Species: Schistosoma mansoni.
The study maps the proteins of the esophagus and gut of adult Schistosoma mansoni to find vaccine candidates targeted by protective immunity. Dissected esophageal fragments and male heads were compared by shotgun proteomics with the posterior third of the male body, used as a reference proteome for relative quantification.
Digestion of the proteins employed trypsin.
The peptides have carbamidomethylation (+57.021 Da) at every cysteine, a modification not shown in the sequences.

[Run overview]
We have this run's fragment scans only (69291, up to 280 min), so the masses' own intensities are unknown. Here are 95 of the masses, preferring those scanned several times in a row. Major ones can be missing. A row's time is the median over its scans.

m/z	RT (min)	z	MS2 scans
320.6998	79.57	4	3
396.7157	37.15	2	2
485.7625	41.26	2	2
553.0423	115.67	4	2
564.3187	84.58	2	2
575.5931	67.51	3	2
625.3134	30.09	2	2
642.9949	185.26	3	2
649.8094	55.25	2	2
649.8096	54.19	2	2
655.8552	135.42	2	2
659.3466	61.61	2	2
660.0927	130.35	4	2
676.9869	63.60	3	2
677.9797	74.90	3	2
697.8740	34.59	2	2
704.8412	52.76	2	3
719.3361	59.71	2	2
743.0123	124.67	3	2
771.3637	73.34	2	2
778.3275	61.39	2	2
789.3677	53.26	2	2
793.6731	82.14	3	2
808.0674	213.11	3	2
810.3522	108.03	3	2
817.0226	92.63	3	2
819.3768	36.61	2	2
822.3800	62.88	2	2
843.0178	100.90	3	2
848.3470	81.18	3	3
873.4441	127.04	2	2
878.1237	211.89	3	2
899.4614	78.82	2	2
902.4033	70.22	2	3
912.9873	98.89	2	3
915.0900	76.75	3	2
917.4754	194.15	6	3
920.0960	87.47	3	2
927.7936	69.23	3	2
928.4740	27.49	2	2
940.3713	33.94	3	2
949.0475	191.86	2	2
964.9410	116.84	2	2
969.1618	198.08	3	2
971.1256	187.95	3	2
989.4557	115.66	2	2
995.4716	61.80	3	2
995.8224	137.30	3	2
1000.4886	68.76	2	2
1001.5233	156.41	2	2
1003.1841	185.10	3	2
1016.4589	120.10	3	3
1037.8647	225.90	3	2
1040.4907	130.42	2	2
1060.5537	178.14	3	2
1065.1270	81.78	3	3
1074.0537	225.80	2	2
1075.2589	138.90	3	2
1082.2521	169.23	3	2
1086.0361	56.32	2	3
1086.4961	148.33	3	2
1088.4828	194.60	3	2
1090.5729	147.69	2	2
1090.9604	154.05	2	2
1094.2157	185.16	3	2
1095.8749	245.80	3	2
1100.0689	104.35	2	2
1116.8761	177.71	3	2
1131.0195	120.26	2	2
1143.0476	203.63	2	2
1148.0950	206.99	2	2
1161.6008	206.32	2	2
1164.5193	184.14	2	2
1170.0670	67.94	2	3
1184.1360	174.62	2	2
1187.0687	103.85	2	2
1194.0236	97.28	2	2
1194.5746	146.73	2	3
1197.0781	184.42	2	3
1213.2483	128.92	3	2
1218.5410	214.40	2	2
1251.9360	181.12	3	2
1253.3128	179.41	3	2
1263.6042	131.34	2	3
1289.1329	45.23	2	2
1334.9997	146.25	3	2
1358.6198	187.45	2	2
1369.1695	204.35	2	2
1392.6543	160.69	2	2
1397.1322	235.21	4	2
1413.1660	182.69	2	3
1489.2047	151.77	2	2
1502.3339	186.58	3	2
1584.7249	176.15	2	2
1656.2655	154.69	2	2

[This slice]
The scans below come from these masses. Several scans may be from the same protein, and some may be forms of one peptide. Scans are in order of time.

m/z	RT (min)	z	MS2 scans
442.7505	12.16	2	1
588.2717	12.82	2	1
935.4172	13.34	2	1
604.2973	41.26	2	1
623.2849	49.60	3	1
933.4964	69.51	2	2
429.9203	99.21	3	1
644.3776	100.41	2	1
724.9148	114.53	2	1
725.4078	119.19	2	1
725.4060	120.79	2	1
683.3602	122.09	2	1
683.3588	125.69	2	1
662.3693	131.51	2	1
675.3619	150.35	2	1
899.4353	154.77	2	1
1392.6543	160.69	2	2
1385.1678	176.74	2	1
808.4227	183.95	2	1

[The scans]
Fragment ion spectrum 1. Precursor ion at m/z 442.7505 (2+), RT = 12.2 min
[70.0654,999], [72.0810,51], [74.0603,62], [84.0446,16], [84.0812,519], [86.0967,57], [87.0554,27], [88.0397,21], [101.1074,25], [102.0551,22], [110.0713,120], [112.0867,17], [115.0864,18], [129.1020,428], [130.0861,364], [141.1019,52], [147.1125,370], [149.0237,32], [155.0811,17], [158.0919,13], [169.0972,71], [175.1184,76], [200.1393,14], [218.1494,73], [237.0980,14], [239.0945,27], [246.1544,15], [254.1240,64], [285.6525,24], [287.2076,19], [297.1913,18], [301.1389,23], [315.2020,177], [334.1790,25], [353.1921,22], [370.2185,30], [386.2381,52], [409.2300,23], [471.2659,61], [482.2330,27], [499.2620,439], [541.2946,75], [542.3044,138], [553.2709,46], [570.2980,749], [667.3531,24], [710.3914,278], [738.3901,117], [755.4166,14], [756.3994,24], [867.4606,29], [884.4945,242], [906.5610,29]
Hits:
* NRVEAPAK | 0.99
Source protein: 60S acidic ribosomal protein P0 (C4PZS5)
Fragment ions:
[70.0654,999] <Imm-P>, [72.0810,51] <Imm-V>, [74.0603,62] <?>, [84.0446,16] <Imm-E-H2O>, [84.0812,519] <Imm-K-NH3>, [86.0967,57] <?>, [87.0554,27] <a1>, [88.0397,21] <?>, [101.1074,25] <Imm-K>, [102.0551,22] <Imm-E>, [110.0713,120] <?>, [112.0867,17] <Imm-R-NH3>, [115.0864,18] <?>, [129.1020,428] <y1-H2O>, [130.0861,364] <y1-NH3>, [141.1019,52] <int AP-CO>, [147.1125,370] <y1>, [149.0237,32] <?>, [155.0811,17] <?>, [158.0919,13] <?>, [169.0972,71] <int AP>, [175.1184,76] <?>, [200.1393,14] <y2-H2O>, [218.1494,73] <y2>, [237.0980,14] <?>, [239.0945,27] <?>, [246.1544,15] <?>, [254.1240,64] <b2-NH3>, [285.6525,24] <b5 2+>, [287.2076,19] <?>, [297.1913,18] <y3-H2O>, [301.1389,23] <?>, [315.2020,177] <y3>, [334.1790,25] <b6 2+>, [353.1921,22] <b3-NH3>, [370.2185,30] <b3>, [386.2381,52] <y4>, [409.2300,23] <?>, [471.2659,61] <a4>, [482.2330,27] <b4-NH3>, [499.2620,439] <b4>, [541.2946,75] <?>, [542.3044,138] <a5>, [553.2709,46] <b5-NH3>, [570.2980,749] <b5>, [667.3531,24] <b6>, [710.3914,278] <a7>, [738.3901,117] <b7>, [755.4166,14] <?>, [756.3994,24] <?>, [867.4606,29] <?>, [884.4945,242] <precursor>, [906.5610,29] <?>

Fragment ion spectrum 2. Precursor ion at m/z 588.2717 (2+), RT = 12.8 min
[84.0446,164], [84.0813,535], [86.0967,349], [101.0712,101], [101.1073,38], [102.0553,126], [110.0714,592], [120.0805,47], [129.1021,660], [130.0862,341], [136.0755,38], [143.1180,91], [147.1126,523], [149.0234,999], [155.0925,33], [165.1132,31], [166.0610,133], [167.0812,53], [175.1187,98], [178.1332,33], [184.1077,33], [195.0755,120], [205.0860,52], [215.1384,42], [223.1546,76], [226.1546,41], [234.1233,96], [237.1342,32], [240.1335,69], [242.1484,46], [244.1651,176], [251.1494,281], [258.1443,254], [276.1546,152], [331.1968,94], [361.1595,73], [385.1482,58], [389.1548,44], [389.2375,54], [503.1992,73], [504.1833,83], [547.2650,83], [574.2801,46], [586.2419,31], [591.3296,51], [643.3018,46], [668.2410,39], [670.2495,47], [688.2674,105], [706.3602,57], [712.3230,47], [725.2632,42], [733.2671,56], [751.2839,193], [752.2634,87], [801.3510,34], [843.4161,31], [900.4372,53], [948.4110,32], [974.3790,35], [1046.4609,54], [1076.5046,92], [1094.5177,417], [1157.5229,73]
Hits:
* QM(+15.99)GHDTTLEK | 0.99
Source protein: 60S acidic ribosomal protein P0 (C4PZS5)
Fragment ions:
[84.0446,164] <Imm-E-H2O>, [84.0813,535] <Imm-K-NH3>, [86.0967,349] <Imm-L/I>, [101.0712,101] <a1>, [101.1073,38] <Imm-K>, [102.0553,126] <Imm-E>, [110.0714,592] <Imm-H>, [120.0805,47] <?>, [129.1021,660] <y1-H2O>, [130.0862,341] <y1-NH3>, [136.0755,38] <?>, [143.1180,91] <?>, [147.1126,523] <y1>, [149.0234,999] <?>, [155.0925,33] <?>, [165.1132,31] <?>, [166.0610,133] <?>, [167.0812,53] <?>, [175.1187,98] <?>, [178.1332,33] <?>, [184.1077,33] <?>, [195.0755,120] <?>, [205.0860,52] <?>, [215.1384,42] <?>, [223.1546,76] <?>, [226.1546,41] <?>, [234.1233,96] <?>, [237.1342,32] <?>, [240.1335,69] <?>, [242.1484,46] <?>, [244.1651,176] <?>, [251.1494,281] <?>, [258.1443,254] <y2-H2O>, [276.1546,152] <y2>, [331.1968,94] <?>, [361.1595,73] <?>, [385.1482,58] <b7-H2O 2+>, [389.1548,44] <?>, [389.2375,54] <y3>, [503.1992,73] <?>, [504.1833,83] <?>, [547.2650,83] <?>, [574.2801,46] <?>, [586.2419,31] <?>, [591.3296,51] <y5>, [643.3018,46] <?>, [668.2410,39] <b6-H2O>, [670.2495,47] <?>, [688.2674,105] <?>, [706.3602,57] <y6>, [712.3230,47] <?>, [725.2632,42] <?>, [733.2671,56] <?>, [751.2839,193] <?>, [752.2634,87] <?>, [801.3510,34] <?>, [843.4161,31] <y7>, [900.4372,53] <y8>, [948.4110,32] <?>, [974.3790,35] <?>, [1046.4609,54] <?>, [1076.5046,92] <?>, [1094.5177,417] <?>, [1157.5229,73] <?>

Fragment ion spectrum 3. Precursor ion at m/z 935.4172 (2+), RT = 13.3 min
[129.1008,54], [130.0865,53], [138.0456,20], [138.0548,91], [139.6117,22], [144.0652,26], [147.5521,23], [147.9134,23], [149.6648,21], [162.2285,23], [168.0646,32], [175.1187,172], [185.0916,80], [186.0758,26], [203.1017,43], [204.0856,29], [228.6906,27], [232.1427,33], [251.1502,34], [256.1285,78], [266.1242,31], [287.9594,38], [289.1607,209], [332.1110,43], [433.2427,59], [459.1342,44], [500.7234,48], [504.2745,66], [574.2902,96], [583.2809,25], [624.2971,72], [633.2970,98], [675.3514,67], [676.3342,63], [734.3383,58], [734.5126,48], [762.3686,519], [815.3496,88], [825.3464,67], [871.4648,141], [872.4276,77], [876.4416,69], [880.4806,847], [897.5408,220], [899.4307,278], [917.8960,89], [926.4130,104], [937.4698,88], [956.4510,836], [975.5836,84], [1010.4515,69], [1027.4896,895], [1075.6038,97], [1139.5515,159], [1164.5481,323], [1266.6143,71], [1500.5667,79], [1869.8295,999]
Hits:
* TTAESDTHAGHSTGVEGGR | 0.99
Source protein: DIF_7 (B8Y6H5)
Fragment ions:
[129.1008,54] <?>, [130.0865,53] <?>, [138.0456,20] <?>, [138.0548,91] <?>, [139.6117,22] <?>, [144.0652,26] <?>, [147.5521,23] <?>, [147.9134,23] <?>, [149.6648,21] <?>, [162.2285,23] <?>, [168.0646,32] <?>, [175.1187,172] <y1>, [185.0916,80] <b2-H2O>, [186.0758,26] <?>, [203.1017,43] <b2>, [204.0856,29] <?>, [228.6906,27] <?>, [232.1427,33] <y2>, [251.1502,34] <?>, [256.1285,78] <b3-H2O>, [266.1242,31] <int HAG>, [287.9594,38] <?>, [289.1607,209] <y3>, [332.1110,43] <int ESD>, [433.2427,59] <?>, [459.1342,44] <?>, [500.7234,48] <?>, [504.2745,66] <?>, [574.2902,96] <y6>, [583.2809,25] <?>, [624.2971,72] <y13-H2O 2+>, [633.2970,98] <y13 2+>, [675.3514,67] <?>, [676.3342,63] <?>, [734.3383,58] <y15 2+>, [734.5126,48] <?>, [762.3686,519] <y8>, [815.3496,88] <?>, [825.3464,67] <b8-H2O>, [871.4648,141] <?>, [872.4276,77] <?>, [876.4416,69] <?>, [880.4806,847] <?>, [897.5408,220] <?>, [899.4307,278] <y9>, [917.8960,89] <?>, [926.4130,104] <precursor-H2O 2+>, [937.4698,88] <?>, [956.4510,836] <y10>, [975.5836,84] <?>, [1010.4515,69] <y11-NH3>, [1027.4896,895] <y11>, [1075.6038,97] <?>, [1139.5515,159] <?>, [1164.5481,323] <y12>, [1266.6143,71] <?>, [1500.5667,79] <?>, [1869.8295,999] <precursor>

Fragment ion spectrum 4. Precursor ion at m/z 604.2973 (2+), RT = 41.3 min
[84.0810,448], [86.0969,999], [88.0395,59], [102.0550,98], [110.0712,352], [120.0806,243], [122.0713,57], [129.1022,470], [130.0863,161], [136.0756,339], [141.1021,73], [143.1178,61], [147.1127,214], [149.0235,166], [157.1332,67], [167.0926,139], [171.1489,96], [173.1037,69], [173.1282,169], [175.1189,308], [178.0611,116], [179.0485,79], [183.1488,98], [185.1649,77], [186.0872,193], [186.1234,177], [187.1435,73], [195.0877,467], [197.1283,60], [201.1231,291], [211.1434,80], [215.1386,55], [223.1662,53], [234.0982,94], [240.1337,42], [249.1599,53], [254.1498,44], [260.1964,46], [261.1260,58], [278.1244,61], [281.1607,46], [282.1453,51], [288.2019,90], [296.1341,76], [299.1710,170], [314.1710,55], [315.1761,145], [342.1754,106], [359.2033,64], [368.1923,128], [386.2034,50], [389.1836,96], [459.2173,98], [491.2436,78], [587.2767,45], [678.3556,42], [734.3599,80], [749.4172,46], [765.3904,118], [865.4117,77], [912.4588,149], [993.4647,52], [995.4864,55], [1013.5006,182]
Hits:
* GHTFSAFTPSR | 0.99
Source protein: DIF_7 (B8Y6H5)
Fragment ions:
[84.0810,448] <?>, [86.0969,999] <?>, [88.0395,59] <?>, [102.0550,98] <?>, [110.0712,352] <Imm-H>, [120.0806,243] <Imm-F>, [122.0713,57] <?>, [129.1022,470] <?>, [130.0863,161] <?>, [136.0756,339] <?>, [141.1021,73] <?>, [143.1178,61] <?>, [147.1127,214] <?>, [149.0235,166] <?>, [157.1332,67] <?>, [167.0926,139] <a2>, [171.1489,96] <?>, [173.1037,69] <?>, [173.1282,169] <?>, [175.1189,308] <y1>, [178.0611,116] <?>, [179.0485,79] <?>, [183.1488,98] <?>, [185.1649,77] <?>, [186.0872,193] <?>, [186.1234,177] <?>, [187.1435,73] <?>, [195.0877,467] <b2>, [197.1283,60] <?>, [201.1231,291] <?>, [211.1434,80] <?>, [215.1386,55] <?>, [223.1662,53] <?>, [234.0982,94] <?>, [240.1337,42] <?>, [249.1599,53] <?>, [254.1498,44] <?>, [260.1964,46] <?>, [261.1260,58] <?>, [278.1244,61] <b3-H2O>, [281.1607,46] <?>, [282.1453,51] <?>, [288.2019,90] <?>, [296.1341,76] <b3>, [299.1710,170] <?>, [314.1710,55] <?>, [315.1761,145] <?>, [342.1754,106] <y3-NH3>, [359.2033,64] <y3>, [368.1923,128] <?>, [386.2034,50] <?>, [389.1836,96] <?>, [459.2173,98] <?>, [491.2436,78] <?>, [587.2767,45] <?>, [678.3556,42] <y6>, [734.3599,80] <?>, [749.4172,46] <?>, [765.3904,118] <y7>, [865.4117,77] <?>, [912.4588,149] <y8>, [993.4647,52] <?>, [995.4864,55] <y9-H2O>, [1013.5006,182] <y9>

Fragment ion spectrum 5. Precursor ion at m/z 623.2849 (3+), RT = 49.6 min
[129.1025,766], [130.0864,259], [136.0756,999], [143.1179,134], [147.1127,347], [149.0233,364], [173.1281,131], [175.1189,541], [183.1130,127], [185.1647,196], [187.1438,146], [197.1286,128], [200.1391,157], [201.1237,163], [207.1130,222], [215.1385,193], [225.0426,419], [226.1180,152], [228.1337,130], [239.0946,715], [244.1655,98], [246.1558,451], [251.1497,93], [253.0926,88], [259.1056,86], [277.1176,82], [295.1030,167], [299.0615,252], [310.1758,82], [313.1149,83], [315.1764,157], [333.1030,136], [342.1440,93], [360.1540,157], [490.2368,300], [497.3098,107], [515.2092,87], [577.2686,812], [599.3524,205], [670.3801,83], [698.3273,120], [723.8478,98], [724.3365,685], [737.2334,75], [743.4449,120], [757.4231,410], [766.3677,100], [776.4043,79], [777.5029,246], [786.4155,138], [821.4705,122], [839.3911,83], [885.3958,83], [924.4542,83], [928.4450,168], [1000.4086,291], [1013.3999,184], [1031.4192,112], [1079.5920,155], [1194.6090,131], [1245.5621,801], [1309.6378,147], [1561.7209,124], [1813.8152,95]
Hits:
* AGYAHNNTDSLFSGNSGR | 0.90
Source protein: DIF_7 (B8Y6H5)
Fragment ions:
[129.1025,766] <?>, [130.0864,259] <?>, [136.0756,999] <Imm-Y>, [143.1179,134] <?>, [147.1127,347] <?>, [149.0233,364] <?>, [173.1281,131] <?>, [175.1189,541] <y1>, [183.1130,127] <?>, [185.1647,196] <?>, [187.1438,146] <?>, [197.1286,128] <?>, [200.1391,157] <?>, [201.1237,163] <?>, [207.1130,222] <?>, [215.1385,193] <?>, [225.0426,419] <?>, [226.1180,152] <?>, [228.1337,130] <?>, [239.0946,715] <?>, [244.1655,98] <?>, [246.1558,451] <?>, [251.1497,93] <?>, [253.0926,88] <?>, [259.1056,86] <int SGN>, [277.1176,82] <?>, [295.1030,167] <?>, [299.0615,252] <?>, [310.1758,82] <?>, [313.1149,83] <?>, [315.1764,157] <?>, [333.1030,136] <?>, [342.1440,93] <?>, [360.1540,157] <?>, [490.2368,300] <y5>, [497.3098,107] <?>, [515.2092,87] <?>, [577.2686,812] <y6>, [599.3524,205] <?>, [670.3801,83] <?>, [698.3273,120] <?>, [723.8478,98] <?>, [724.3365,685] <y7>, [737.2334,75] <?>, [743.4449,120] <?>, [757.4231,410] <?>, [766.3677,100] <?>, [776.4043,79] <?>, [777.5029,246] <?>, [786.4155,138] <?>, [821.4705,122] <?>, [839.3911,83] <?>, [885.3958,83] <?>, [924.4542,83] <y9>, [928.4450,168] <?>, [1000.4086,291] <?>, [1013.3999,184] <b10-H2O>, [1031.4192,112] <b10>, [1079.5920,155] <?>, [1194.6090,131] <?>, [1245.5621,801] <?>, [1309.6378,147] <?>, [1561.7209,124] <?>, [1813.8152,95] <?>

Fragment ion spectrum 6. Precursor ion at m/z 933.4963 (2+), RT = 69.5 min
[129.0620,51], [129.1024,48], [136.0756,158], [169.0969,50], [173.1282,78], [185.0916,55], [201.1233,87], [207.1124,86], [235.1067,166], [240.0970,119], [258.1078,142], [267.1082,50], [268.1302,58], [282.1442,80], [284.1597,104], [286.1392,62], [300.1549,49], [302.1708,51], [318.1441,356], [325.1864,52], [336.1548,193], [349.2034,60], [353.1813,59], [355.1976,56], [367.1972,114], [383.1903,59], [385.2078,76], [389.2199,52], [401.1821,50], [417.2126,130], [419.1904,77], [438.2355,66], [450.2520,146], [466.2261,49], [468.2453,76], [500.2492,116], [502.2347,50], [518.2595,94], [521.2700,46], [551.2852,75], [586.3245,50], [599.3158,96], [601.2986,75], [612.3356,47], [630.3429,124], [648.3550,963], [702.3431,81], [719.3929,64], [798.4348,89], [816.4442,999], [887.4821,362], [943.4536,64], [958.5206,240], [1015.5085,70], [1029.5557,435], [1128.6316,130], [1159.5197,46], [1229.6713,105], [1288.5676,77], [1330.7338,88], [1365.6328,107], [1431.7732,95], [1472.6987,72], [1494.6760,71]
Hits:
* YATVTTTVAAAPAPTTTTK | 0.99
Source protein: 60S acidic ribosomal protein P0 (C4PZS5)
Fragment ions:
[129.0620,51] <?>, [129.1024,48] <y1-H2O>, [136.0756,158] <Imm-Y>, [169.0969,50] <int AP>, [173.1282,78] <int TV-CO>, [185.0916,55] <?>, [201.1233,87] <int TV>, [207.1124,86] <a2>, [235.1067,166] <b2>, [240.0970,119] <?>, [258.1078,142] <?>, [267.1082,50] <?>, [268.1302,58] <?>, [282.1442,80] <int PTT-H2O>, [284.1597,104] <int TVT-H2O>, [286.1392,62] <?>, [300.1549,49] <int PTT>, [302.1708,51] <int TVT>, [318.1441,356] <b3-H2O>, [325.1864,52] <?>, [336.1548,193] <b3>, [349.2034,60] <y3>, [353.1813,59] <?>, [355.1976,56] <?>, [367.1972,114] <int PAPT>, [383.1903,59] <?>, [385.2078,76] <?>, [389.2199,52] <?>, [401.1821,50] <?>, [417.2126,130] <b4-H2O>, [419.1904,77] <?>, [438.2355,66] <?>, [450.2520,146] <y4>, [466.2261,49] <?>, [468.2453,76] <int PAPTT>, [500.2492,116] <?>, [502.2347,50] <?>, [518.2595,94] <b5-H2O>, [521.2700,46] <?>, [551.2852,75] <?>, [586.3245,50] <?>, [599.3158,96] <?>, [601.2986,75] <?>, [612.3356,47] <?>, [630.3429,124] <y6-H2O>, [648.3550,963] <y6>, [702.3431,81] <?>, [719.3929,64] <y7>, [798.4348,89] <y8-H2O>, [816.4442,999] <y8>, [887.4821,362] <y9>, [943.4536,64] <?>, [958.5206,240] <y10>, [1015.5085,70] <?>, [1029.5557,435] <y11>, [1128.6316,130] <y12>, [1159.5197,46] <?>, [1229.6713,105] <y13>, [1288.5676,77] <?>, [1330.7338,88] <?>, [1365.6328,107] <?>, [1431.7732,95] <y15>, [1472.6987,72] <?>, [1494.6760,71] <?>

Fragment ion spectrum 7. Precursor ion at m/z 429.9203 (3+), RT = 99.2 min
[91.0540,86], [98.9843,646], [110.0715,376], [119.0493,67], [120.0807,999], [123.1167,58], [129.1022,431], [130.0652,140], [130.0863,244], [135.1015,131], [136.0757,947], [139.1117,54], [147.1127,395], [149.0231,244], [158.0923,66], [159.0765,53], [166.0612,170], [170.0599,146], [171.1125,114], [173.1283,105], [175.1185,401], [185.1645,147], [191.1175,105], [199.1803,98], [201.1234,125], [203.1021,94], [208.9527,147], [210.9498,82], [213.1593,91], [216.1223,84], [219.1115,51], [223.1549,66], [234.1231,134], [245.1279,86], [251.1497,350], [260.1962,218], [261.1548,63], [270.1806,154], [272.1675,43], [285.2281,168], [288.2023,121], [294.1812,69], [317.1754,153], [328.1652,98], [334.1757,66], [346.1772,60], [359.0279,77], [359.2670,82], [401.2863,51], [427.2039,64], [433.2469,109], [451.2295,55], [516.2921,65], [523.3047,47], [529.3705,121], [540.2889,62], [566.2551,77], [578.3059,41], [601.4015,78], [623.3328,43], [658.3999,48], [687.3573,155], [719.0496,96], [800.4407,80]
Hits:
* IHPFTYGLVIK | 0.99
Source protein: 60S acidic ribosomal protein P0 (C4PZS5)
Fragment ions:
[91.0540,86] <?>, [98.9843,646] <?>, [110.0715,376] <Imm-H>, [119.0493,67] <?>, [120.0807,999] <Imm-F>, [123.1167,58] <?>, [129.1022,431] <y1-H2O>, [130.0652,140] <?>, [130.0863,244] <y1-NH3>, [135.1015,131] <?>, [136.0757,947] <Imm-Y>, [139.1117,54] <?>, [147.1127,395] <y1>, [149.0231,244] <?>, [158.0923,66] <?>, [159.0765,53] <?>, [166.0612,170] <?>, [170.0599,146] <?>, [171.1125,114] <?>, [173.1283,105] <?>, [175.1185,401] <?>, [185.1645,147] <?>, [191.1175,105] <?>, [199.1803,98] <?>, [201.1234,125] <?>, [203.1021,94] <?>, [208.9527,147] <?>, [210.9498,82] <?>, [213.1593,91] <?>, [216.1223,84] <?>, [219.1115,51] <?>, [223.1549,66] <a2>, [234.1231,134] <?>, [245.1279,86] <?>, [251.1497,350] <b2>, [260.1962,218] <y2>, [261.1548,63] <?>, [270.1806,154] <int GLV>, [272.1675,43] <?>, [285.2281,168] <?>, [288.2023,121] <?>, [294.1812,69] <?>, [317.1754,153] <?>, [328.1652,98] <int PFT-H2O>, [334.1757,66] <int YGL>, [346.1772,60] <int PFT>, [359.0279,77] <?>, [359.2670,82] <y3>, [401.2863,51] <?>, [427.2039,64] <?>, [433.2469,109] <int YGLV>, [451.2295,55] <?>, [516.2921,65] <?>, [523.3047,47] <?>, [529.3705,121] <y5>, [540.2889,62] <?>, [566.2551,77] <?>, [578.3059,41] <b5-H2O>, [601.4015,78] <?>, [623.3328,43] <?>, [658.3999,48] <?>, [687.3573,155] <?>, [719.0496,96] <?>, [800.4407,80] <?>

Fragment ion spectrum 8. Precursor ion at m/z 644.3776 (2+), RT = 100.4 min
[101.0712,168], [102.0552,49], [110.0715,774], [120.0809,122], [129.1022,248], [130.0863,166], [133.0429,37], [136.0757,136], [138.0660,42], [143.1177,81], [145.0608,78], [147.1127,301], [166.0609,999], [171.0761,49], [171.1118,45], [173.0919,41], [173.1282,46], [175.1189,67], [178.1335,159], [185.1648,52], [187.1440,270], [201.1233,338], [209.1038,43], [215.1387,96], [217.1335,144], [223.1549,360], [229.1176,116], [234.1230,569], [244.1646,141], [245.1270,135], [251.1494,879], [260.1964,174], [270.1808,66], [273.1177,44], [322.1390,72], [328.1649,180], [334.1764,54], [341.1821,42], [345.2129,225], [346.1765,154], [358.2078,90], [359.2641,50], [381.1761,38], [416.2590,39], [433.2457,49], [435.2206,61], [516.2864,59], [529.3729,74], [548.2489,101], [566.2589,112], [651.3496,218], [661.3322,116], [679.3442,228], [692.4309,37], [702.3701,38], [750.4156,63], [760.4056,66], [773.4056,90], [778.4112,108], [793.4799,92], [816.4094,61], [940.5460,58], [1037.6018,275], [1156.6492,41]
The same neutral mass as scan 7, in a different charge state. The peaks in common include that scan's b2, y1, y2, y3 and y5.
Hits:
* IHPFTYGLVIK | 0.99
Source protein: 60S acidic ribosomal protein P0 (C4PZS5)
Fragment ions:
[101.0712,168] <?>, [102.0552,49] <?>, [110.0715,774] <Imm-H>, [120.0809,122] <Imm-F>, [129.1022,248] <y1-H2O>, [130.0863,166] <y1-NH3>, [133.0429,37] <?>, [136.0757,136] <Imm-Y>, [138.0660,42] <?>, [143.1177,81] <?>, [145.0608,78] <?>, [147.1127,301] <y1>, [166.0609,999] <?>, [171.0761,49] <?>, [171.1118,45] <?>, [173.0919,41] <?>, [173.1282,46] <?>, [175.1189,67] <?>, [178.1335,159] <?>, [185.1648,52] <?>, [187.1440,270] <?>, [201.1233,338] <?>, [209.1038,43] <?>, [215.1387,96] <?>, [217.1335,144] <?>, [223.1549,360] <a2>, [229.1176,116] <?>, [234.1230,569] <?>, [244.1646,141] <?>, [245.1270,135] <?>, [251.1494,879] <b2>, [260.1964,174] <y2>, [270.1808,66] <int GLV>, [273.1177,44] <?>, [322.1390,72] <int TYG>, [328.1649,180] <int PFT-H2O>, [334.1764,54] <int YGL>, [341.1821,42] <?>, [345.2129,225] <?>, [346.1765,154] <int PFT>, [358.2078,90] <?>, [359.2641,50] <y3>, [381.1761,38] <?>, [416.2590,39] <?>, [433.2457,49] <int YGLV>, [435.2206,61] <int TYGL>, [516.2864,59] <?>, [529.3729,74] <y5>, [548.2489,101] <?>, [566.2589,112] <int PFTYG>, [651.3496,218] <?>, [661.3322,116] <?>, [679.3442,228] <int PFTYGL>, [692.4309,37] <y6>, [702.3701,38] <?>, [750.4156,63] <?>, [760.4056,66] <?>, [773.4056,90] <?>, [778.4112,108] <?>, [793.4799,92] <y7>, [816.4094,61] <b7>, [940.5460,58] <y8>, [1037.6018,275] <y9>, [1156.6492,41] <y10-H2O>

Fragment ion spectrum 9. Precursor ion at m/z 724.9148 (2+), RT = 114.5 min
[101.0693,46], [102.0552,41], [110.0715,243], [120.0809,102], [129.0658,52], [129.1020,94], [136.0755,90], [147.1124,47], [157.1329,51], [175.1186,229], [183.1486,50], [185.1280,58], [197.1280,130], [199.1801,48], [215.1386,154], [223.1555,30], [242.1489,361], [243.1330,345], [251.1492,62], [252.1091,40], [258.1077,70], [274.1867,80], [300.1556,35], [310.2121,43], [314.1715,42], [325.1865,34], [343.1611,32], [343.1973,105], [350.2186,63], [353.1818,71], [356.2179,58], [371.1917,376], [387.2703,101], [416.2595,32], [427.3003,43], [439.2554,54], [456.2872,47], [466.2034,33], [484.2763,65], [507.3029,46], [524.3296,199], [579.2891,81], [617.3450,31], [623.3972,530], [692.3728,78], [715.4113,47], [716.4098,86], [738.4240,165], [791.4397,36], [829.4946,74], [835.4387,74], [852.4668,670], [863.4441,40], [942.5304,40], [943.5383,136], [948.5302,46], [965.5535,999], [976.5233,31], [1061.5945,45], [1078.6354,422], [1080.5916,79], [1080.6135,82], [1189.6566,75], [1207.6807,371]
Hits:
* GAIEIINDVHLVR | 0.99
Source protein: 60S acidic ribosomal protein P0 (C4PZS5)
Fragment ions:
[101.0693,46] <a2>, [102.0552,41] <Imm-E>, [110.0715,243] <Imm-H>, [120.0809,102] <?>, [129.0658,52] <b2>, [129.1020,94] <?>, [136.0755,90] <?>, [147.1124,47] <?>, [157.1329,51] <int AI-CO>, [175.1186,229] <y1>, [183.1486,50] <?>, [185.1280,58] <int AI>, [197.1280,130] <?>, [199.1801,48] <?>, [215.1386,154] <int IE-CO>, [223.1555,30] <int HL-CO>, [242.1489,361] <b3>, [243.1330,345] <int IE>, [251.1492,62] <int HL>, [252.1091,40] <?>, [258.1077,70] <?>, [274.1867,80] <y2>, [300.1556,35] <?>, [310.2121,43] <?>, [314.1715,42] <int AIE>, [325.1865,34] <?>, [343.1611,32] <int IND>, [343.1973,105] <a4>, [350.2186,63] <int VHL>, [353.1818,71] <b4-H2O>, [356.2179,58] <int IEI>, [371.1917,376] <b4>, [387.2703,101] <y3>, [416.2595,32] <?>, [427.3003,43] <?>, [439.2554,54] <?>, [456.2872,47] <?>, [466.2034,33] <int NDVH>, [484.2763,65] <b5>, [507.3029,46] <y4-NH3>, [524.3296,199] <y4>, [579.2891,81] <?>, [617.3450,31] <?>, [623.3972,530] <y5>, [692.3728,78] <?>, [715.4113,47] <?>, [716.4098,86] <?>, [738.4240,165] <y6>, [791.4397,36] <?>, [829.4946,74] <?>, [835.4387,74] <y7-NH3>, [852.4668,670] <y7>, [863.4441,40] <?>, [942.5304,40] <?>, [943.5383,136] <?>, [948.5302,46] <y8-NH3>, [965.5535,999] <y8>, [976.5233,31] <?>, [1061.5945,45] <?>, [1078.6354,422] <y9>, [1080.5916,79] <?>, [1080.6135,82] <?>, [1189.6566,75] <y10-H2O>, [1207.6807,371] <y10>

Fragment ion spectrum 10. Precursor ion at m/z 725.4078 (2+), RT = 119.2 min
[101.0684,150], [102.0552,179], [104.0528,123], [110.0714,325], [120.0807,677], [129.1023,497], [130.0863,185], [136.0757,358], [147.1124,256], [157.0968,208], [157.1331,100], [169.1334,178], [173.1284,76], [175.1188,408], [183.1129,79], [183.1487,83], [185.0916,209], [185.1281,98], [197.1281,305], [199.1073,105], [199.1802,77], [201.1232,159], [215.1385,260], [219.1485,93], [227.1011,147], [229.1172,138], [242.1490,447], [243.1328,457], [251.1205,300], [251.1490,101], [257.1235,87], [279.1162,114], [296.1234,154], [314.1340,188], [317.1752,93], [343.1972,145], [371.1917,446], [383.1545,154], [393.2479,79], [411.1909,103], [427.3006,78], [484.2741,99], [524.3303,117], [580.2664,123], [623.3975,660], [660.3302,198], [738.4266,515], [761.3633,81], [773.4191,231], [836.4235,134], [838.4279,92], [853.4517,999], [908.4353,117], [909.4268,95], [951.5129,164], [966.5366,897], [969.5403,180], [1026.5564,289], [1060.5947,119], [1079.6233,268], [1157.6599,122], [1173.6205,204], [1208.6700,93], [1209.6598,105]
Relative to scan 9, this peptide measures about 0.99 Da heavier. Shared peaks include scan 9's b3, b4, b5, y1, y4, y5 and y6. Shifted by that mass: that scan's y7 to 853.45, y8 to 966.54, y9 to 1079.62, y10 to 1208.67.
Hits:
* GAIEIIN(+0.98)DVHLVR | 0.99
Source protein: 60S acidic ribosomal protein P0 (C4PZS5)
Fragment ions:
[101.0684,150] <?>, [102.0552,179] <Imm-E>, [104.0528,123] <?>, [110.0714,325] <Imm-H>, [120.0807,677] <?>, [129.1023,497] <?>, [130.0863,185] <?>, [136.0757,358] <?>, [147.1124,256] <?>, [157.0968,208] <?>, [157.1331,100] <?>, [169.1334,178] <?>, [173.1284,76] <?>, [175.1188,408] <y1>, [183.1129,79] <?>, [183.1487,83] <?>, [185.0916,209] <?>, [185.1281,98] <?>, [197.1281,305] <?>, [199.1073,105] <?>, [199.1802,77] <?>, [201.1232,159] <?>, [215.1385,260] <?>, [219.1485,93] <?>, [227.1011,147] <?>, [229.1172,138] <?>, [242.1490,447] <b3>, [243.1328,457] <?>, [251.1205,300] <?>, [251.1490,101] <?>, [257.1235,87] <?>, [279.1162,114] <?>, [296.1234,154] <?>, [314.1340,188] <?>, [317.1752,93] <?>, [343.1972,145] <a4>, [371.1917,446] <b4>, [383.1545,154] <?>, [393.2479,79] <?>, [411.1909,103] <?>, [427.3006,78] <?>, [484.2741,99] <b5>, [524.3303,117] <y4>, [580.2664,123] <?>, [623.3975,660] <y5>, [660.3302,198] <?>, [738.4266,515] <y6>, [761.3633,81] <?>, [773.4191,231] <?>, [836.4235,134] <y7-NH3>, [838.4279,92] <?>, [853.4517,999] <y7>, [908.4353,117] <?>, [909.4268,95] <?>, [951.5129,164] <?>, [966.5366,897] <y8>, [969.5403,180] <?>, [1026.5564,289] <?>, [1060.5947,119] <?>, [1079.6233,268] <y9>, [1157.6599,122] <?>, [1173.6205,204] <?>, [1208.6700,93] <y10>, [1209.6598,105] <?>

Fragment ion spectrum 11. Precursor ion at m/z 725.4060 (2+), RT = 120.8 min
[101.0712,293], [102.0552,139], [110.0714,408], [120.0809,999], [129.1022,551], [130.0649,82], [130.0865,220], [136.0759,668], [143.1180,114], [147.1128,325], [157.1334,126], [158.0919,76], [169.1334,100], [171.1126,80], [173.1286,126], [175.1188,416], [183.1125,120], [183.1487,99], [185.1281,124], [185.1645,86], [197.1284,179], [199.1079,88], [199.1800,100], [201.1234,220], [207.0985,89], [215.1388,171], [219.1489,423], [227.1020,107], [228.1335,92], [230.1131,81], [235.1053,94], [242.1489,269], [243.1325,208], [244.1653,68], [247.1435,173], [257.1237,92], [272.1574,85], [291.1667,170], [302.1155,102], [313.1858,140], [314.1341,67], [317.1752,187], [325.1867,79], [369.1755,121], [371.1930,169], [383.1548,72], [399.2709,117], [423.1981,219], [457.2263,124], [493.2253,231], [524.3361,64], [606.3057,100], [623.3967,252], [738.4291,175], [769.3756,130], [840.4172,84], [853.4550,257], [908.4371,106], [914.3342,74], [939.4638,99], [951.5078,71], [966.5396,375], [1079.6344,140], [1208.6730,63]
Same precursor as scan 10, but 2 min later. The peaks in common include that scan's y1, y4, y5, y6, y7, y8, y9 and y10.
Hits:
* GAIEIIN(+0.98)DVHLVR | 0.99
Source protein: 60S acidic ribosomal protein P0 (C4PZS5)
Fragment ions:
[101.0712,293] <a2>, [102.0552,139] <Imm-E>, [110.0714,408] <Imm-H>, [120.0809,999] <?>, [129.1022,551] <?>, [130.0649,82] <?>, [130.0865,220] <?>, [136.0759,668] <?>, [143.1180,114] <?>, [147.1128,325] <?>, [157.1334,126] <?>, [158.0919,76] <y1-NH3>, [169.1334,100] <?>, [171.1126,80] <?>, [173.1286,126] <?>, [175.1188,416] <y1>, [183.1125,120] <?>, [183.1487,99] <?>, [185.1281,124] <?>, [185.1645,86] <?>, [197.1284,179] <?>, [199.1079,88] <?>, [199.1800,100] <?>, [201.1234,220] <?>, [207.0985,89] <?>, [215.1388,171] <?>, [219.1489,423] <?>, [227.1020,107] <?>, [228.1335,92] <?>, [230.1131,81] <?>, [235.1053,94] <?>, [242.1489,269] <b3>, [243.1325,208] <?>, [244.1653,68] <?>, [247.1435,173] <?>, [257.1237,92] <?>, [272.1574,85] <?>, [291.1667,170] <?>, [302.1155,102] <?>, [313.1858,140] <?>, [314.1341,67] <?>, [317.1752,187] <?>, [325.1867,79] <?>, [369.1755,121] <?>, [371.1930,169] <b4>, [383.1548,72] <?>, [399.2709,117] <?>, [423.1981,219] <?>, [457.2263,124] <?>, [493.2253,231] <?>, [524.3361,64] <y4>, [606.3057,100] <?>, [623.3967,252] <y5>, [738.4291,175] <y6>, [769.3756,130] <?>, [840.4172,84] <?>, [853.4550,257] <y7>, [908.4371,106] <?>, [914.3342,74] <?>, [939.4638,99] <?>, [951.5078,71] <?>, [966.5396,375] <y8>, [1079.6344,140] <y9>, [1208.6730,63] <y10>

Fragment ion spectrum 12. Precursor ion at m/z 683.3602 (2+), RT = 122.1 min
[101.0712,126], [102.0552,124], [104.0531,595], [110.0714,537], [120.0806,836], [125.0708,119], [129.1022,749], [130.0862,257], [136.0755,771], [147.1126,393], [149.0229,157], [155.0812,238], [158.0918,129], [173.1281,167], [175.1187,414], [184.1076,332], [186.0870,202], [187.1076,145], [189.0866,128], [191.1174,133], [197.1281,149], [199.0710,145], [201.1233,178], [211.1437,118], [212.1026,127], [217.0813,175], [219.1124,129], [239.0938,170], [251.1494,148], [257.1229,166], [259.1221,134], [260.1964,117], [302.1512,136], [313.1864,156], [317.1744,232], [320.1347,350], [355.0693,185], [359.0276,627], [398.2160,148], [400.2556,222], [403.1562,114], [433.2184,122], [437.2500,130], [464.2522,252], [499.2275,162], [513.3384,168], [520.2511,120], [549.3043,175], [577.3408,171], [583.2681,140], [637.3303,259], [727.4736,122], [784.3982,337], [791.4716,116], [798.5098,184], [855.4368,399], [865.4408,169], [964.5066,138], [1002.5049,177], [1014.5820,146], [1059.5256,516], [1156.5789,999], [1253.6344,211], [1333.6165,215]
Hits:
* VGMSEATLLGM(+15.99)LK | 0.90
Source protein: 60S acidic ribosomal protein P0 (C4PZS5)
Fragment ions:
[101.0712,126] <?>, [102.0552,124] <Imm-E>, [104.0531,595] <Imm-M>, [110.0714,537] <?>, [120.0806,836] <?>, [125.0708,119] <?>, [129.1022,749] <a2>, [130.0862,257] <y1-NH3>, [136.0755,771] <?>, [147.1126,393] <y1>, [149.0229,157] <?>, [155.0812,238] <?>, [158.0918,129] <?>, [173.1281,167] <?>, [175.1187,414] <?>, [184.1076,332] <?>, [186.0870,202] <?>, [187.1076,145] <?>, [189.0866,128] <?>, [191.1174,133] <?>, [197.1281,149] <?>, [199.0710,145] <?>, [201.1233,178] <?>, [211.1437,118] <?>, [212.1026,127] <?>, [217.0813,175] <?>, [219.1124,129] <?>, [239.0938,170] <?>, [251.1494,148] <?>, [257.1229,166] <?>, [259.1221,134] <?>, [260.1964,117] <y2>, [302.1512,136] <?>, [313.1864,156] <?>, [317.1744,232] <?>, [320.1347,350] <?>, [355.0693,185] <?>, [359.0276,627] <?>, [398.2160,148] <?>, [400.2556,222] <y4-CH4SO>, [403.1562,114] <?>, [433.2184,122] <?>, [437.2500,130] <?>, [464.2522,252] <y4>, [499.2275,162] <?>, [513.3384,168] <y5-CH4SO>, [520.2511,120] <?>, [549.3043,175] <?>, [577.3408,171] <y5>, [583.2681,140] <?>, [637.3303,259] <?>, [727.4736,122] <y7-CH4SO>, [784.3982,337] <?>, [791.4716,116] <y7>, [798.5098,184] <y8-CH4SO>, [855.4368,399] <?>, [865.4408,169] <?>, [964.5066,138] <?>, [1002.5049,177] <?>, [1014.5820,146] <y10-CH4SO>, [1059.5256,516] <?>, [1156.5789,999] <?>, [1253.6344,211] <?>, [1333.6165,215] <?>

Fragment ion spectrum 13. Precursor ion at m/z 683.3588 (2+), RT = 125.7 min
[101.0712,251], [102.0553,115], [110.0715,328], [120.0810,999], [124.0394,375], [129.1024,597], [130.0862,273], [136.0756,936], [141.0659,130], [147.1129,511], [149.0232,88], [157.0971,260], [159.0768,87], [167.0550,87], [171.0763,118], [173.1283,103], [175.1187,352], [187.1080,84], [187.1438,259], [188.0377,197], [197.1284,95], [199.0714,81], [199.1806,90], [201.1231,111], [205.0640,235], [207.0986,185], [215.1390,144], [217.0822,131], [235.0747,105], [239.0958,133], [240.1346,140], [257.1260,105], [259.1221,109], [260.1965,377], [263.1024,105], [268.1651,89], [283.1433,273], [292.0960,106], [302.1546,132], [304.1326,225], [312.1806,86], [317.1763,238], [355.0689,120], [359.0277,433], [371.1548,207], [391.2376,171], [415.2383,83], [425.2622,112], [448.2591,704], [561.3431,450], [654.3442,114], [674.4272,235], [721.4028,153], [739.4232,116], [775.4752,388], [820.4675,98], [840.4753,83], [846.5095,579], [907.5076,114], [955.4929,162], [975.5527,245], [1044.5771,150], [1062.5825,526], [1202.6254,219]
Hits:
* VGM(+15.99)SEATLLGMLK | 0.99
Source protein: 60S acidic ribosomal protein P0 (C4PZS5)
Fragment ions:
[101.0712,251] <?>, [102.0553,115] <Imm-E>, [110.0715,328] <?>, [120.0810,999] <?>, [124.0394,375] <?>, [129.1024,597] <a2>, [130.0862,273] <y1-NH3>, [136.0756,936] <?>, [141.0659,130] <?>, [147.1129,511] <y1>, [149.0232,88] <?>, [157.0971,260] <b2>, [159.0768,87] <?>, [167.0550,87] <?>, [171.0763,118] <?>, [173.1283,103] <?>, [175.1187,352] <?>, [187.1080,84] <?>, [187.1438,259] <?>, [188.0377,197] <?>, [197.1284,95] <?>, [199.0714,81] <?>, [199.1806,90] <?>, [201.1231,111] <?>, [205.0640,235] <?>, [207.0986,185] <?>, [215.1390,144] <?>, [217.0822,131] <?>, [235.0747,105] <?>, [239.0958,133] <?>, [240.1346,140] <b3-CH4SO>, [257.1260,105] <?>, [259.1221,109] <?>, [260.1965,377] <y2>, [263.1024,105] <?>, [268.1651,89] <?>, [283.1433,273] <?>, [292.0960,106] <int GM(+15.99)S>, [302.1546,132] <int LGM>, [304.1326,225] <b3>, [312.1806,86] <?>, [317.1763,238] <?>, [355.0689,120] <?>, [359.0277,433] <?>, [371.1548,207] <?>, [391.2376,171] <y3>, [415.2383,83] <int LLGM>, [425.2622,112] <?>, [448.2591,704] <y4>, [561.3431,450] <y5>, [654.3442,114] <?>, [674.4272,235] <y6>, [721.4028,153] <?>, [739.4232,116] <?>, [775.4752,388] <y7>, [820.4675,98] <?>, [840.4753,83] <?>, [846.5095,579] <y8>, [907.5076,114] <?>, [955.4929,162] <?>, [975.5527,245] <y9>, [1044.5771,150] <y10-H2O>, [1062.5825,526] <y10>, [1202.6254,219] <?>

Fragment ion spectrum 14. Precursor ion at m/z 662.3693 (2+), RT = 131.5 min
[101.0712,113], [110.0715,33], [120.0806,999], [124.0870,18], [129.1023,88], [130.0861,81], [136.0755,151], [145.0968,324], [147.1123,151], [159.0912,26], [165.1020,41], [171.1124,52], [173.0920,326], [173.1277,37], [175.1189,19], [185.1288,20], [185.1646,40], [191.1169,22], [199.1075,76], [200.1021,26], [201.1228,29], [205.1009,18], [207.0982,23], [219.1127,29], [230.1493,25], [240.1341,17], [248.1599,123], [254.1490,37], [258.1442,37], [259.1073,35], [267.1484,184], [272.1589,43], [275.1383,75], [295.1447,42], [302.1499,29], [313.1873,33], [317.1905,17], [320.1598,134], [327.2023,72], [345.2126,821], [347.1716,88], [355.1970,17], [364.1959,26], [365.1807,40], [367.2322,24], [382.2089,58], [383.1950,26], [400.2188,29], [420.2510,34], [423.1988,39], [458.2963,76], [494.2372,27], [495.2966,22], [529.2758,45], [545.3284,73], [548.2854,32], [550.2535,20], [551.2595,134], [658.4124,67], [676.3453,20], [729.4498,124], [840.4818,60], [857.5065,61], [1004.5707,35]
Hits:
* TAFFQALSIPTK | 0.99
Source protein: 60S acidic ribosomal protein P0 (C4PZS5)
Fragment ions:
[101.0712,113] <Imm-Q>, [110.0715,33] <?>, [120.0806,999] <Imm-F>, [124.0870,18] <?>, [129.1023,88] <y1-H2O>, [130.0861,81] <y1-NH3>, [136.0755,151] <?>, [145.0968,324] <a2>, [147.1123,151] <y1>, [159.0912,26] <?>, [165.1020,41] <?>, [171.1124,52] <int PT-CO>, [173.0920,326] <b2>, [173.1277,37] <int LS-CO>, [175.1189,19] <?>, [185.1288,20] <int AL>, [185.1646,40] <?>, [191.1169,22] <int AF-CO>, [199.1075,76] <int PT>, [200.1021,26] <int QA>, [201.1228,29] <int LS>, [205.1009,18] <?>, [207.0982,23] <?>, [219.1127,29] <int AF>, [230.1493,25] <y2-H2O>, [240.1341,17] <?>, [248.1599,123] <y2>, [254.1490,37] <int ALS-H2O>, [258.1442,37] <?>, [259.1073,35] <?>, [267.1484,184] <int FF-CO>, [272.1589,43] <int ALS>, [275.1383,75] <?>, [295.1447,42] <int FF>, [302.1499,29] <b3-H2O>, [313.1873,33] <int QAL>, [317.1905,17] <?>, [320.1598,134] <b3>, [327.2023,72] <y3-H2O>, [345.2126,821] <y3>, [347.1716,88] <int FQA>, [355.1970,17] <?>, [364.1959,26] <?>, [365.1807,40] <?>, [367.2322,24] <?>, [382.2089,58] <?>, [383.1950,26] <?>, [400.2188,29] <int QALS>, [420.2510,34] <y8-H2O 2+>, [423.1988,39] <int FFQ>, [458.2963,76] <y4>, [494.2372,27] <int AFFQ>, [495.2966,22] <?>, [529.2758,45] <?>, [545.3284,73] <y5>, [548.2854,32] <?>, [550.2535,20] <?>, [551.2595,134] <?>, [658.4124,67] <y6>, [676.3453,20] <?>, [729.4498,124] <y7>, [840.4818,60] <y8-NH3>, [857.5065,61] <y8>, [1004.5707,35] <y9>

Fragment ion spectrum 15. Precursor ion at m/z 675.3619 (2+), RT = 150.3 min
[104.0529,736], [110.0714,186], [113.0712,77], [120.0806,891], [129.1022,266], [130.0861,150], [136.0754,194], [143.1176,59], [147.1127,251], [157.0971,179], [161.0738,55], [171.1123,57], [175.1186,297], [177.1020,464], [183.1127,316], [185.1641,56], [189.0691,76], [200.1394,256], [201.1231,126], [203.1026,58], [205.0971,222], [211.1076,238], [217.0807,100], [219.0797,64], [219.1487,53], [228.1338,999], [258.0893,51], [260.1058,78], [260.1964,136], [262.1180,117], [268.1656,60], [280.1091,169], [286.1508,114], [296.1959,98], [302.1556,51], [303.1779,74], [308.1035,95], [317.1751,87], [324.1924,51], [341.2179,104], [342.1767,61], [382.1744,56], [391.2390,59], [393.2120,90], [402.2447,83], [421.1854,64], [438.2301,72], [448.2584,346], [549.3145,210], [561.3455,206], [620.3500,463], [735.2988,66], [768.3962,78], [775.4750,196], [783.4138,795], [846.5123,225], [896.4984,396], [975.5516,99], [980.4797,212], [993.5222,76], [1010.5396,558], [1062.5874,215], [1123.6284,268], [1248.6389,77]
Relative to scan 13, the neutral mass is about 15.99 Da lighter. Shared peaks include scan 13's y2, y3, y4, y5, y7, y8, y9 and y10.
Hits:
* VGMSEATLLGMLK | 0.99
Source protein: 60S acidic ribosomal protein P0 (C4PZS5)
Fragment ions:
[104.0529,736] <Imm-M>, [110.0714,186] <?>, [113.0712,77] <?>, [120.0806,891] <?>, [129.1022,266] <a2>, [130.0861,150] <y1-NH3>, [136.0754,194] <?>, [143.1176,59] <?>, [147.1127,251] <y1>, [157.0971,179] <b2>, [161.0738,55] <?>, [171.1123,57] <?>, [175.1186,297] <?>, [177.1020,464] <?>, [183.1127,316] <?>, [185.1641,56] <?>, [189.0691,76] <?>, [200.1394,256] <?>, [201.1231,126] <?>, [203.1026,58] <?>, [205.0971,222] <?>, [211.1076,238] <?>, [217.0807,100] <?>, [219.0797,64] <?>, [219.1487,53] <?>, [228.1338,999] <?>, [258.0893,51] <?>, [260.1058,78] <?>, [260.1964,136] <y2>, [262.1180,117] <?>, [268.1656,60] <?>, [280.1091,169] <?>, [286.1508,114] <?>, [296.1959,98] <?>, [302.1556,51] <int LGM>, [303.1779,74] <?>, [308.1035,95] <?>, [317.1751,87] <?>, [324.1924,51] <?>, [341.2179,104] <?>, [342.1767,61] <?>, [382.1744,56] <?>, [391.2390,59] <y3>, [393.2120,90] <?>, [402.2447,83] <?>, [421.1854,64] <?>, [438.2301,72] <?>, [448.2584,346] <y4>, [549.3145,210] <?>, [561.3455,206] <y5>, [620.3500,463] <?>, [735.2988,66] <?>, [768.3962,78] <?>, [775.4750,196] <y7>, [783.4138,795] <?>, [846.5123,225] <y8>, [896.4984,396] <?>, [975.5516,99] <y9>, [980.4797,212] <?>, [993.5222,76] <?>, [1010.5396,558] <?>, [1062.5874,215] <y10>, [1123.6284,268] <?>, [1248.6389,77] <?>
Likely interfering peptide: LNLNLYAFVQR [z=2] - y1 175.12, b2 228.13, y2 303.18, b3 341.22, y3 402.24, y4 549.31, y5 620.35, y6 783.41, y7 896.50, y8 1010.54, y9 1123.63

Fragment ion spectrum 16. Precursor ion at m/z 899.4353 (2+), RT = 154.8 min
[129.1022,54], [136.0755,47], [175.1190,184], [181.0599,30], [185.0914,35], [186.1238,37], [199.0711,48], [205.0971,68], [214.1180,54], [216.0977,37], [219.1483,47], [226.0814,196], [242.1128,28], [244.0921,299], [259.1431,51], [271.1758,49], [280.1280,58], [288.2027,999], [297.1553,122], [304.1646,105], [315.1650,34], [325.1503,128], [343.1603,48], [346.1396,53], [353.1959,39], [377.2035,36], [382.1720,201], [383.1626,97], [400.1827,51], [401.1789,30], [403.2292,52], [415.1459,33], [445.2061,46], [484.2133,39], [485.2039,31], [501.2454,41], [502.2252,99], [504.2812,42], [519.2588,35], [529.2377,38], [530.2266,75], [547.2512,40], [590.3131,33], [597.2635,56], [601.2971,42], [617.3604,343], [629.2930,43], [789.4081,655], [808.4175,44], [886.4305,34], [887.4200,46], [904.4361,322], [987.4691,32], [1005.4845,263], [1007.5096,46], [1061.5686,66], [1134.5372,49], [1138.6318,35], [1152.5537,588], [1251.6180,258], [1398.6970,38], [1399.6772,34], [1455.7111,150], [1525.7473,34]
Hits:
* ENVGFVFTN(+0.98)GDLTDIR | 0.99
Source protein: 60S acidic ribosomal protein P0 (C4PZS5)
Fragment ions:
[129.1022,54] <?>, [136.0755,47] <?>, [175.1190,184] <y1>, [181.0599,30] <?>, [185.0914,35] <?>, [186.1238,37] <int NV-CO>, [199.0711,48] <?>, [205.0971,68] <int GF>, [214.1180,54] <int NV>, [216.0977,37] <a2>, [219.1483,47] <?>, [226.0814,196] <b2-H2O>, [242.1128,28] <?>, [244.0921,299] <b2>, [259.1431,51] <?>, [271.1758,49] <y2-NH3>, [280.1280,58] <?>, [288.2027,999] <y2>, [297.1553,122] <?>, [304.1646,105] <int VGF>, [315.1650,34] <a3>, [325.1503,128] <b3-H2O>, [343.1603,48] <b3>, [346.1396,53] <?>, [353.1959,39] <?>, [377.2035,36] <?>, [382.1720,201] <b4-H2O>, [383.1626,97] <?>, [400.1827,51] <b4>, [401.1789,30] <?>, [403.2292,52] <y3>, [415.1459,33] <?>, [445.2061,46] <?>, [484.2133,39] <?>, [485.2039,31] <?>, [501.2454,41] <?>, [502.2252,99] <?>, [504.2812,42] <y4>, [519.2588,35] <a5>, [529.2377,38] <b5-H2O>, [530.2266,75] <b5-NH3>, [547.2512,40] <b5>, [590.3131,33] <?>, [597.2635,56] <?>, [601.2971,42] <?>, [617.3604,343] <y5>, [629.2930,43] <b6-NH3>, [789.4081,655] <y7>, [808.4175,44] <?>, [886.4305,34] <y8-H2O>, [887.4200,46] <?>, [904.4361,322] <y8>, [987.4691,32] <y9-H2O>, [1005.4845,263] <y9>, [1007.5096,46] <?>, [1061.5686,66] <?>, [1134.5372,49] <y10-H2O>, [1138.6318,35] <?>, [1152.5537,588] <y10>, [1251.6180,258] <y11>, [1398.6970,38] <y12>, [1399.6772,34] <?>, [1455.7111,150] <y13>, [1525.7473,34] <?>

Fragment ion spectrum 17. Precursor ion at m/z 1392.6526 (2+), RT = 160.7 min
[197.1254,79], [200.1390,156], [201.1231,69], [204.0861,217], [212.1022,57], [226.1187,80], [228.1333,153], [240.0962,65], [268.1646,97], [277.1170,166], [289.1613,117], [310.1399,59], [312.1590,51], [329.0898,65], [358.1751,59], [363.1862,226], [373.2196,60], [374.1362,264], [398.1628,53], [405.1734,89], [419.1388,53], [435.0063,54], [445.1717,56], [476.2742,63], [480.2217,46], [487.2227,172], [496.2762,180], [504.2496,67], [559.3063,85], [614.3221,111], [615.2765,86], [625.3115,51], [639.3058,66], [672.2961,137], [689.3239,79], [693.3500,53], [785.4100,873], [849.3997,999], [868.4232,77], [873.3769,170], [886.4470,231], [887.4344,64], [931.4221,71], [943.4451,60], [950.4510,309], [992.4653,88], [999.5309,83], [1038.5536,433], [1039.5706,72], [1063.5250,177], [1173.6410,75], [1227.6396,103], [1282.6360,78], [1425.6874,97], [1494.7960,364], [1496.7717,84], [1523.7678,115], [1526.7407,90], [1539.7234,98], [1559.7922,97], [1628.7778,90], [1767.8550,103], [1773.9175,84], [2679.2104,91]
Hits:
* QVFEQGCVYDPAVLDITPEM(+15.99)ISEK | 0.90
Source protein: 60S acidic ribosomal protein P0 (C4PZS5)
Fragment ions:
[197.1254,79] <?>, [200.1390,156] <a2>, [201.1231,69] <?>, [204.0861,217] <?>, [212.1022,57] <?>, [226.1187,80] <?>, [228.1333,153] <b2>, [240.0962,65] <?>, [268.1646,97] <int PAV>, [277.1170,166] <?>, [289.1613,117] <?>, [310.1399,59] <?>, [312.1590,51] <?>, [329.0898,65] <?>, [358.1751,59] <b3-NH3>, [363.1862,226] <y3>, [373.2196,60] <?>, [374.1362,264] <int PEM(+15.99)>, [398.1628,53] <?>, [405.1734,89] <int FEQ>, [419.1388,53] <?>, [435.0063,54] <?>, [445.1717,56] <?>, [476.2742,63] <y4>, [480.2217,46] <?>, [487.2227,172] <b4-NH3>, [496.2762,180] <int PAVLD>, [504.2496,67] <b4>, [559.3063,85] <y5-CH4SO>, [614.3221,111] <?>, [615.2765,86] <b5-NH3>, [625.3115,51] <?>, [639.3058,66] <?>, [672.2961,137] <b6-NH3>, [689.3239,79] <b6>, [693.3500,53] <?>, [785.4100,873] <?>, [849.3997,999] <y7>, [868.4232,77] <?>, [873.3769,170] <?>, [886.4470,231] <y8-CH4SO>, [887.4344,64] <?>, [931.4221,71] <?>, [943.4451,60] <?>, [950.4510,309] <y8>, [992.4653,88] <?>, [999.5309,83] <y9-CH4SO>, [1038.5536,433] <?>, [1039.5706,72] <?>, [1063.5250,177] <y9>, [1173.6410,75] <?>, [1227.6396,103] <y11-CH4SO>, [1282.6360,78] <?>, [1425.6874,97] <?>, [1494.7960,364] <y14-CH4SO>, [1496.7717,84] <?>, [1523.7678,115] <?>, [1526.7407,90] <?>, [1539.7234,98] <?>, [1559.7922,97] <?>, [1628.7778,90] <?>, [1767.8550,103] <?>, [1773.9175,84] <?>, [2679.2104,91] <?>

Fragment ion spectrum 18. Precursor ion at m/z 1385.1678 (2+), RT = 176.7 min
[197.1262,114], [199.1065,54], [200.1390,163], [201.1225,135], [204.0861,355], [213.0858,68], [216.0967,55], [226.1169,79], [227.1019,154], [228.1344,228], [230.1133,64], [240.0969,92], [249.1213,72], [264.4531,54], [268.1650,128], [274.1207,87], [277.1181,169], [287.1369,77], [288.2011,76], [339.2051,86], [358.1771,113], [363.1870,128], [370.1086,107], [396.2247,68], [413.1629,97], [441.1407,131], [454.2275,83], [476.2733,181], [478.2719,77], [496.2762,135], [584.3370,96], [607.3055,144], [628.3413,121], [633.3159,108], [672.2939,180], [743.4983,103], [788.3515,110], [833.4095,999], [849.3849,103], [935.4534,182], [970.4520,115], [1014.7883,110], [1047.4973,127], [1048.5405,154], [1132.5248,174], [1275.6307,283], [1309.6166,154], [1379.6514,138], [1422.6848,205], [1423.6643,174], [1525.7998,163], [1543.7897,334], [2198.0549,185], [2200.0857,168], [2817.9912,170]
Hits:
* QVFEQGCVYDPAVLDITPEMISEK via the M+1 peak | 0.90
Source protein: 60S acidic ribosomal protein P0 (C4PZS5)
Fragment ions:
[197.1262,114] <?>, [199.1065,54] <?>, [200.1390,163] <a2>, [201.1225,135] <?>, [204.0861,355] <?>, [213.0858,68] <?>, [216.0967,55] <?>, [226.1169,79] <?>, [227.1019,154] <?>, [228.1344,228] <b2>, [230.1133,64] <?>, [240.0969,92] <?>, [249.1213,72] <?>, [264.4531,54] <?>, [268.1650,128] <int PAV>, [274.1207,87] <?>, [277.1181,169] <?>, [287.1369,77] <?>, [288.2011,76] <?>, [339.2051,86] <?>, [358.1771,113] <b3-NH3>, [363.1870,128] <y3>, [370.1086,107] <?>, [396.2247,68] <?>, [413.1629,97] <?>, [441.1407,131] <?>, [454.2275,83] <?>, [476.2733,181] <y4>, [478.2719,77] <?>, [496.2762,135] <int PAVLD>, [584.3370,96] <?>, [607.3055,144] <y5>, [628.3413,121] <?>, [633.3159,108] <?>, [672.2939,180] <b6-NH3>, [743.4983,103] <?>, [788.3515,110] <?>, [833.4095,999] <y7>, [849.3849,103] <?>, [935.4534,182] <?>, [970.4520,115] <?>, [1014.7883,110] <?>, [1047.4973,127] <?>, [1048.5405,154] <?>, [1132.5248,174] <?>, [1275.6307,283] <y11>, [1309.6166,154] <?>, [1379.6514,138] <?>, [1422.6848,205] <?>, [1423.6643,174] <?>, [1525.7998,163] <y14-NH3>, [1543.7897,334] <?>, [2198.0549,185] <?>, [2200.0857,168] <?>, [2817.9912,170] <?>

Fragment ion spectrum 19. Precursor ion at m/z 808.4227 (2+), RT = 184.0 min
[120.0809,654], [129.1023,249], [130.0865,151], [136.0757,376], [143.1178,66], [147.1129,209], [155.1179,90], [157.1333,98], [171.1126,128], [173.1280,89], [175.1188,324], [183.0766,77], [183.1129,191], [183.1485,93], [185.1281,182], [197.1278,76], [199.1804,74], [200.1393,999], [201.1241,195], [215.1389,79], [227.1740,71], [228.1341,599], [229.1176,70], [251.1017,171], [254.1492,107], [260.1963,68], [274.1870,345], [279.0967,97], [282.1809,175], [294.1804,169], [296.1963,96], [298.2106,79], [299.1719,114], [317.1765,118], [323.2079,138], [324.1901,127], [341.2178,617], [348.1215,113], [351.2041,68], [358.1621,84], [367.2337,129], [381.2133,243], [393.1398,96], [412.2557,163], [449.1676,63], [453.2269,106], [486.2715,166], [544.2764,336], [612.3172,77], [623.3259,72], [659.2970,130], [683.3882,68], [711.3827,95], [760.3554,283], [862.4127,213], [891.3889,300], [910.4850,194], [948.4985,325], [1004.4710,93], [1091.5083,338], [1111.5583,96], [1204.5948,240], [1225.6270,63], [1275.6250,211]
Hits:
* NLLALSLMTDYSFK | 0.99
Source protein: 60S acidic ribosomal protein P0 (C4PZS5)
Fragment ions:
[120.0809,654] <Imm-F>, [129.1023,249] <y1-H2O>, [130.0865,151] <y1-NH3>, [136.0757,376] <Imm-Y>, [143.1178,66] <?>, [147.1129,209] <y1>, [155.1179,90] <?>, [157.1333,98] <int LA-CO>, [171.1126,128] <?>, [173.1280,89] <int LS-CO>, [175.1188,324] <?>, [183.0766,77] <?>, [183.1129,191] <int LS-H2O>, [183.1485,93] <?>, [185.1281,182] <int LA>, [197.1278,76] <?>, [199.1804,74] <int LL-CO>, [200.1393,999] <a2>, [201.1241,195] <int LS>, [215.1389,79] <?>, [227.1740,71] <int LL>, [228.1341,599] <b2>, [229.1176,70] <?>, [251.1017,171] <int YS>, [254.1492,107] <?>, [260.1963,68] <?>, [274.1870,345] <?>, [279.0967,97] <int DY>, [282.1809,175] <?>, [294.1804,169] <y2>, [296.1963,96] <?>, [298.2106,79] <int LLA>, [299.1719,114] <?>, [317.1765,118] <?>, [323.2079,138] <b3-H2O>, [324.1901,127] <b3-NH3>, [341.2178,617] <b3>, [348.1215,113] <int MTD>, [351.2041,68] <?>, [358.1621,84] <?>, [367.2337,129] <?>, [381.2133,243] <y3>, [393.1398,96] <?>, [412.2557,163] <b4>, [449.1676,63] <?>, [453.2269,106] <?>, [486.2715,166] <?>, [544.2764,336] <y4>, [612.3172,77] <?>, [623.3259,72] <?>, [659.2970,130] <y5>, [683.3882,68] <?>, [711.3827,95] <?>, [760.3554,283] <y6>, [862.4127,213] <?>, [891.3889,300] <y7>, [910.4850,194] <?>, [948.4985,325] <?>, [1004.4710,93] <y8>, [1091.5083,338] <y9>, [1111.5583,96] <?>, [1204.5948,240] <y10>, [1225.6270,63] <?>, [1275.6250,211] <y11>

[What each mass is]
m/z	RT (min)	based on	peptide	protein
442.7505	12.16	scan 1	NRVEAPAK	60S acidic ribosomal protein P0 (C4PZS5)
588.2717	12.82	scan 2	QM(+15.99)GHDTTLEK	60S acidic ribosomal protein P0 (C4PZS5)
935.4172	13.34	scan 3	TTAESDTHAGHSTGVEGGR	DIF_7 (B8Y6H5)
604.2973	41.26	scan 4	GHTFSAFTPSR	DIF_7 (B8Y6H5)
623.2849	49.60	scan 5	AGYAHNNTDSLFSGNSGR	DIF_7 (B8Y6H5)
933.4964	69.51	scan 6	YATVTTTVAAAPAPTTTTK	60S acidic ribosomal protein P0 (C4PZS5)
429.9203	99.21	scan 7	IHPFTYGLVIK	60S acidic ribosomal protein P0 (C4PZS5)
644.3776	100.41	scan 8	IHPFTYGLVIK	60S acidic ribosomal protein P0 (C4PZS5)
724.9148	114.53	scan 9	GAIEIINDVHLVR	60S acidic ribosomal protein P0 (C4PZS5)
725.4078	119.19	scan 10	GAIEIIN(+0.98)DVHLVR	60S acidic ribosomal protein P0 (C4PZS5)
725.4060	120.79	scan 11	GAIEIIN(+0.98)DVHLVR	60S acidic ribosomal protein P0 (C4PZS5)
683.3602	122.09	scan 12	VGMSEATLLGM(+15.99)LK	60S acidic ribosomal protein P0 (C4PZS5)
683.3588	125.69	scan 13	VGM(+15.99)SEATLLGMLK	60S acidic ribosomal protein P0 (C4PZS5)
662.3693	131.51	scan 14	TAFFQALSIPTK	60S acidic ribosomal protein P0 (C4PZS5)
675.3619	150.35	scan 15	VGMSEATLLGMLK	60S acidic ribosomal protein P0 (C4PZS5)
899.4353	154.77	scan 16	ENVGFVFTN(+0.98)GDLTDIR	60S acidic ribosomal protein P0 (C4PZS5)
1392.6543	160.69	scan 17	QVFEQGCVYDPAVLDITPEM(+15.99)ISEK	60S acidic ribosomal protein P0 (C4PZS5)
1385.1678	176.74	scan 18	QVFEQGCVYDPAVLDITPEMISEK via the M+1 peak	60S acidic ribosomal protein P0 (C4PZS5)
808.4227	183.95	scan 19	NLLALSLMTDYSFK	60S acidic ribosomal protein P0 (C4PZS5)

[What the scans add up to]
- Scans 1, 2, 6, 7, 8, 9, 10, 11, 12, 13, 14, 15, 16, 17, 18 and 19: 10 peptides of 60S acidic ribosomal protein P0 (C4PZS5). These scans cover residues 68-77, 84-99, 105-112, 135-146, 150-162, 167-214, 247-260 and 275-293 of its 318 residues.
- Scans 3, 4 and 5: 3 peptides of DIF_7 (B8Y6H5). These scans cover residues 88-117 and 147-164 of its 189 residues.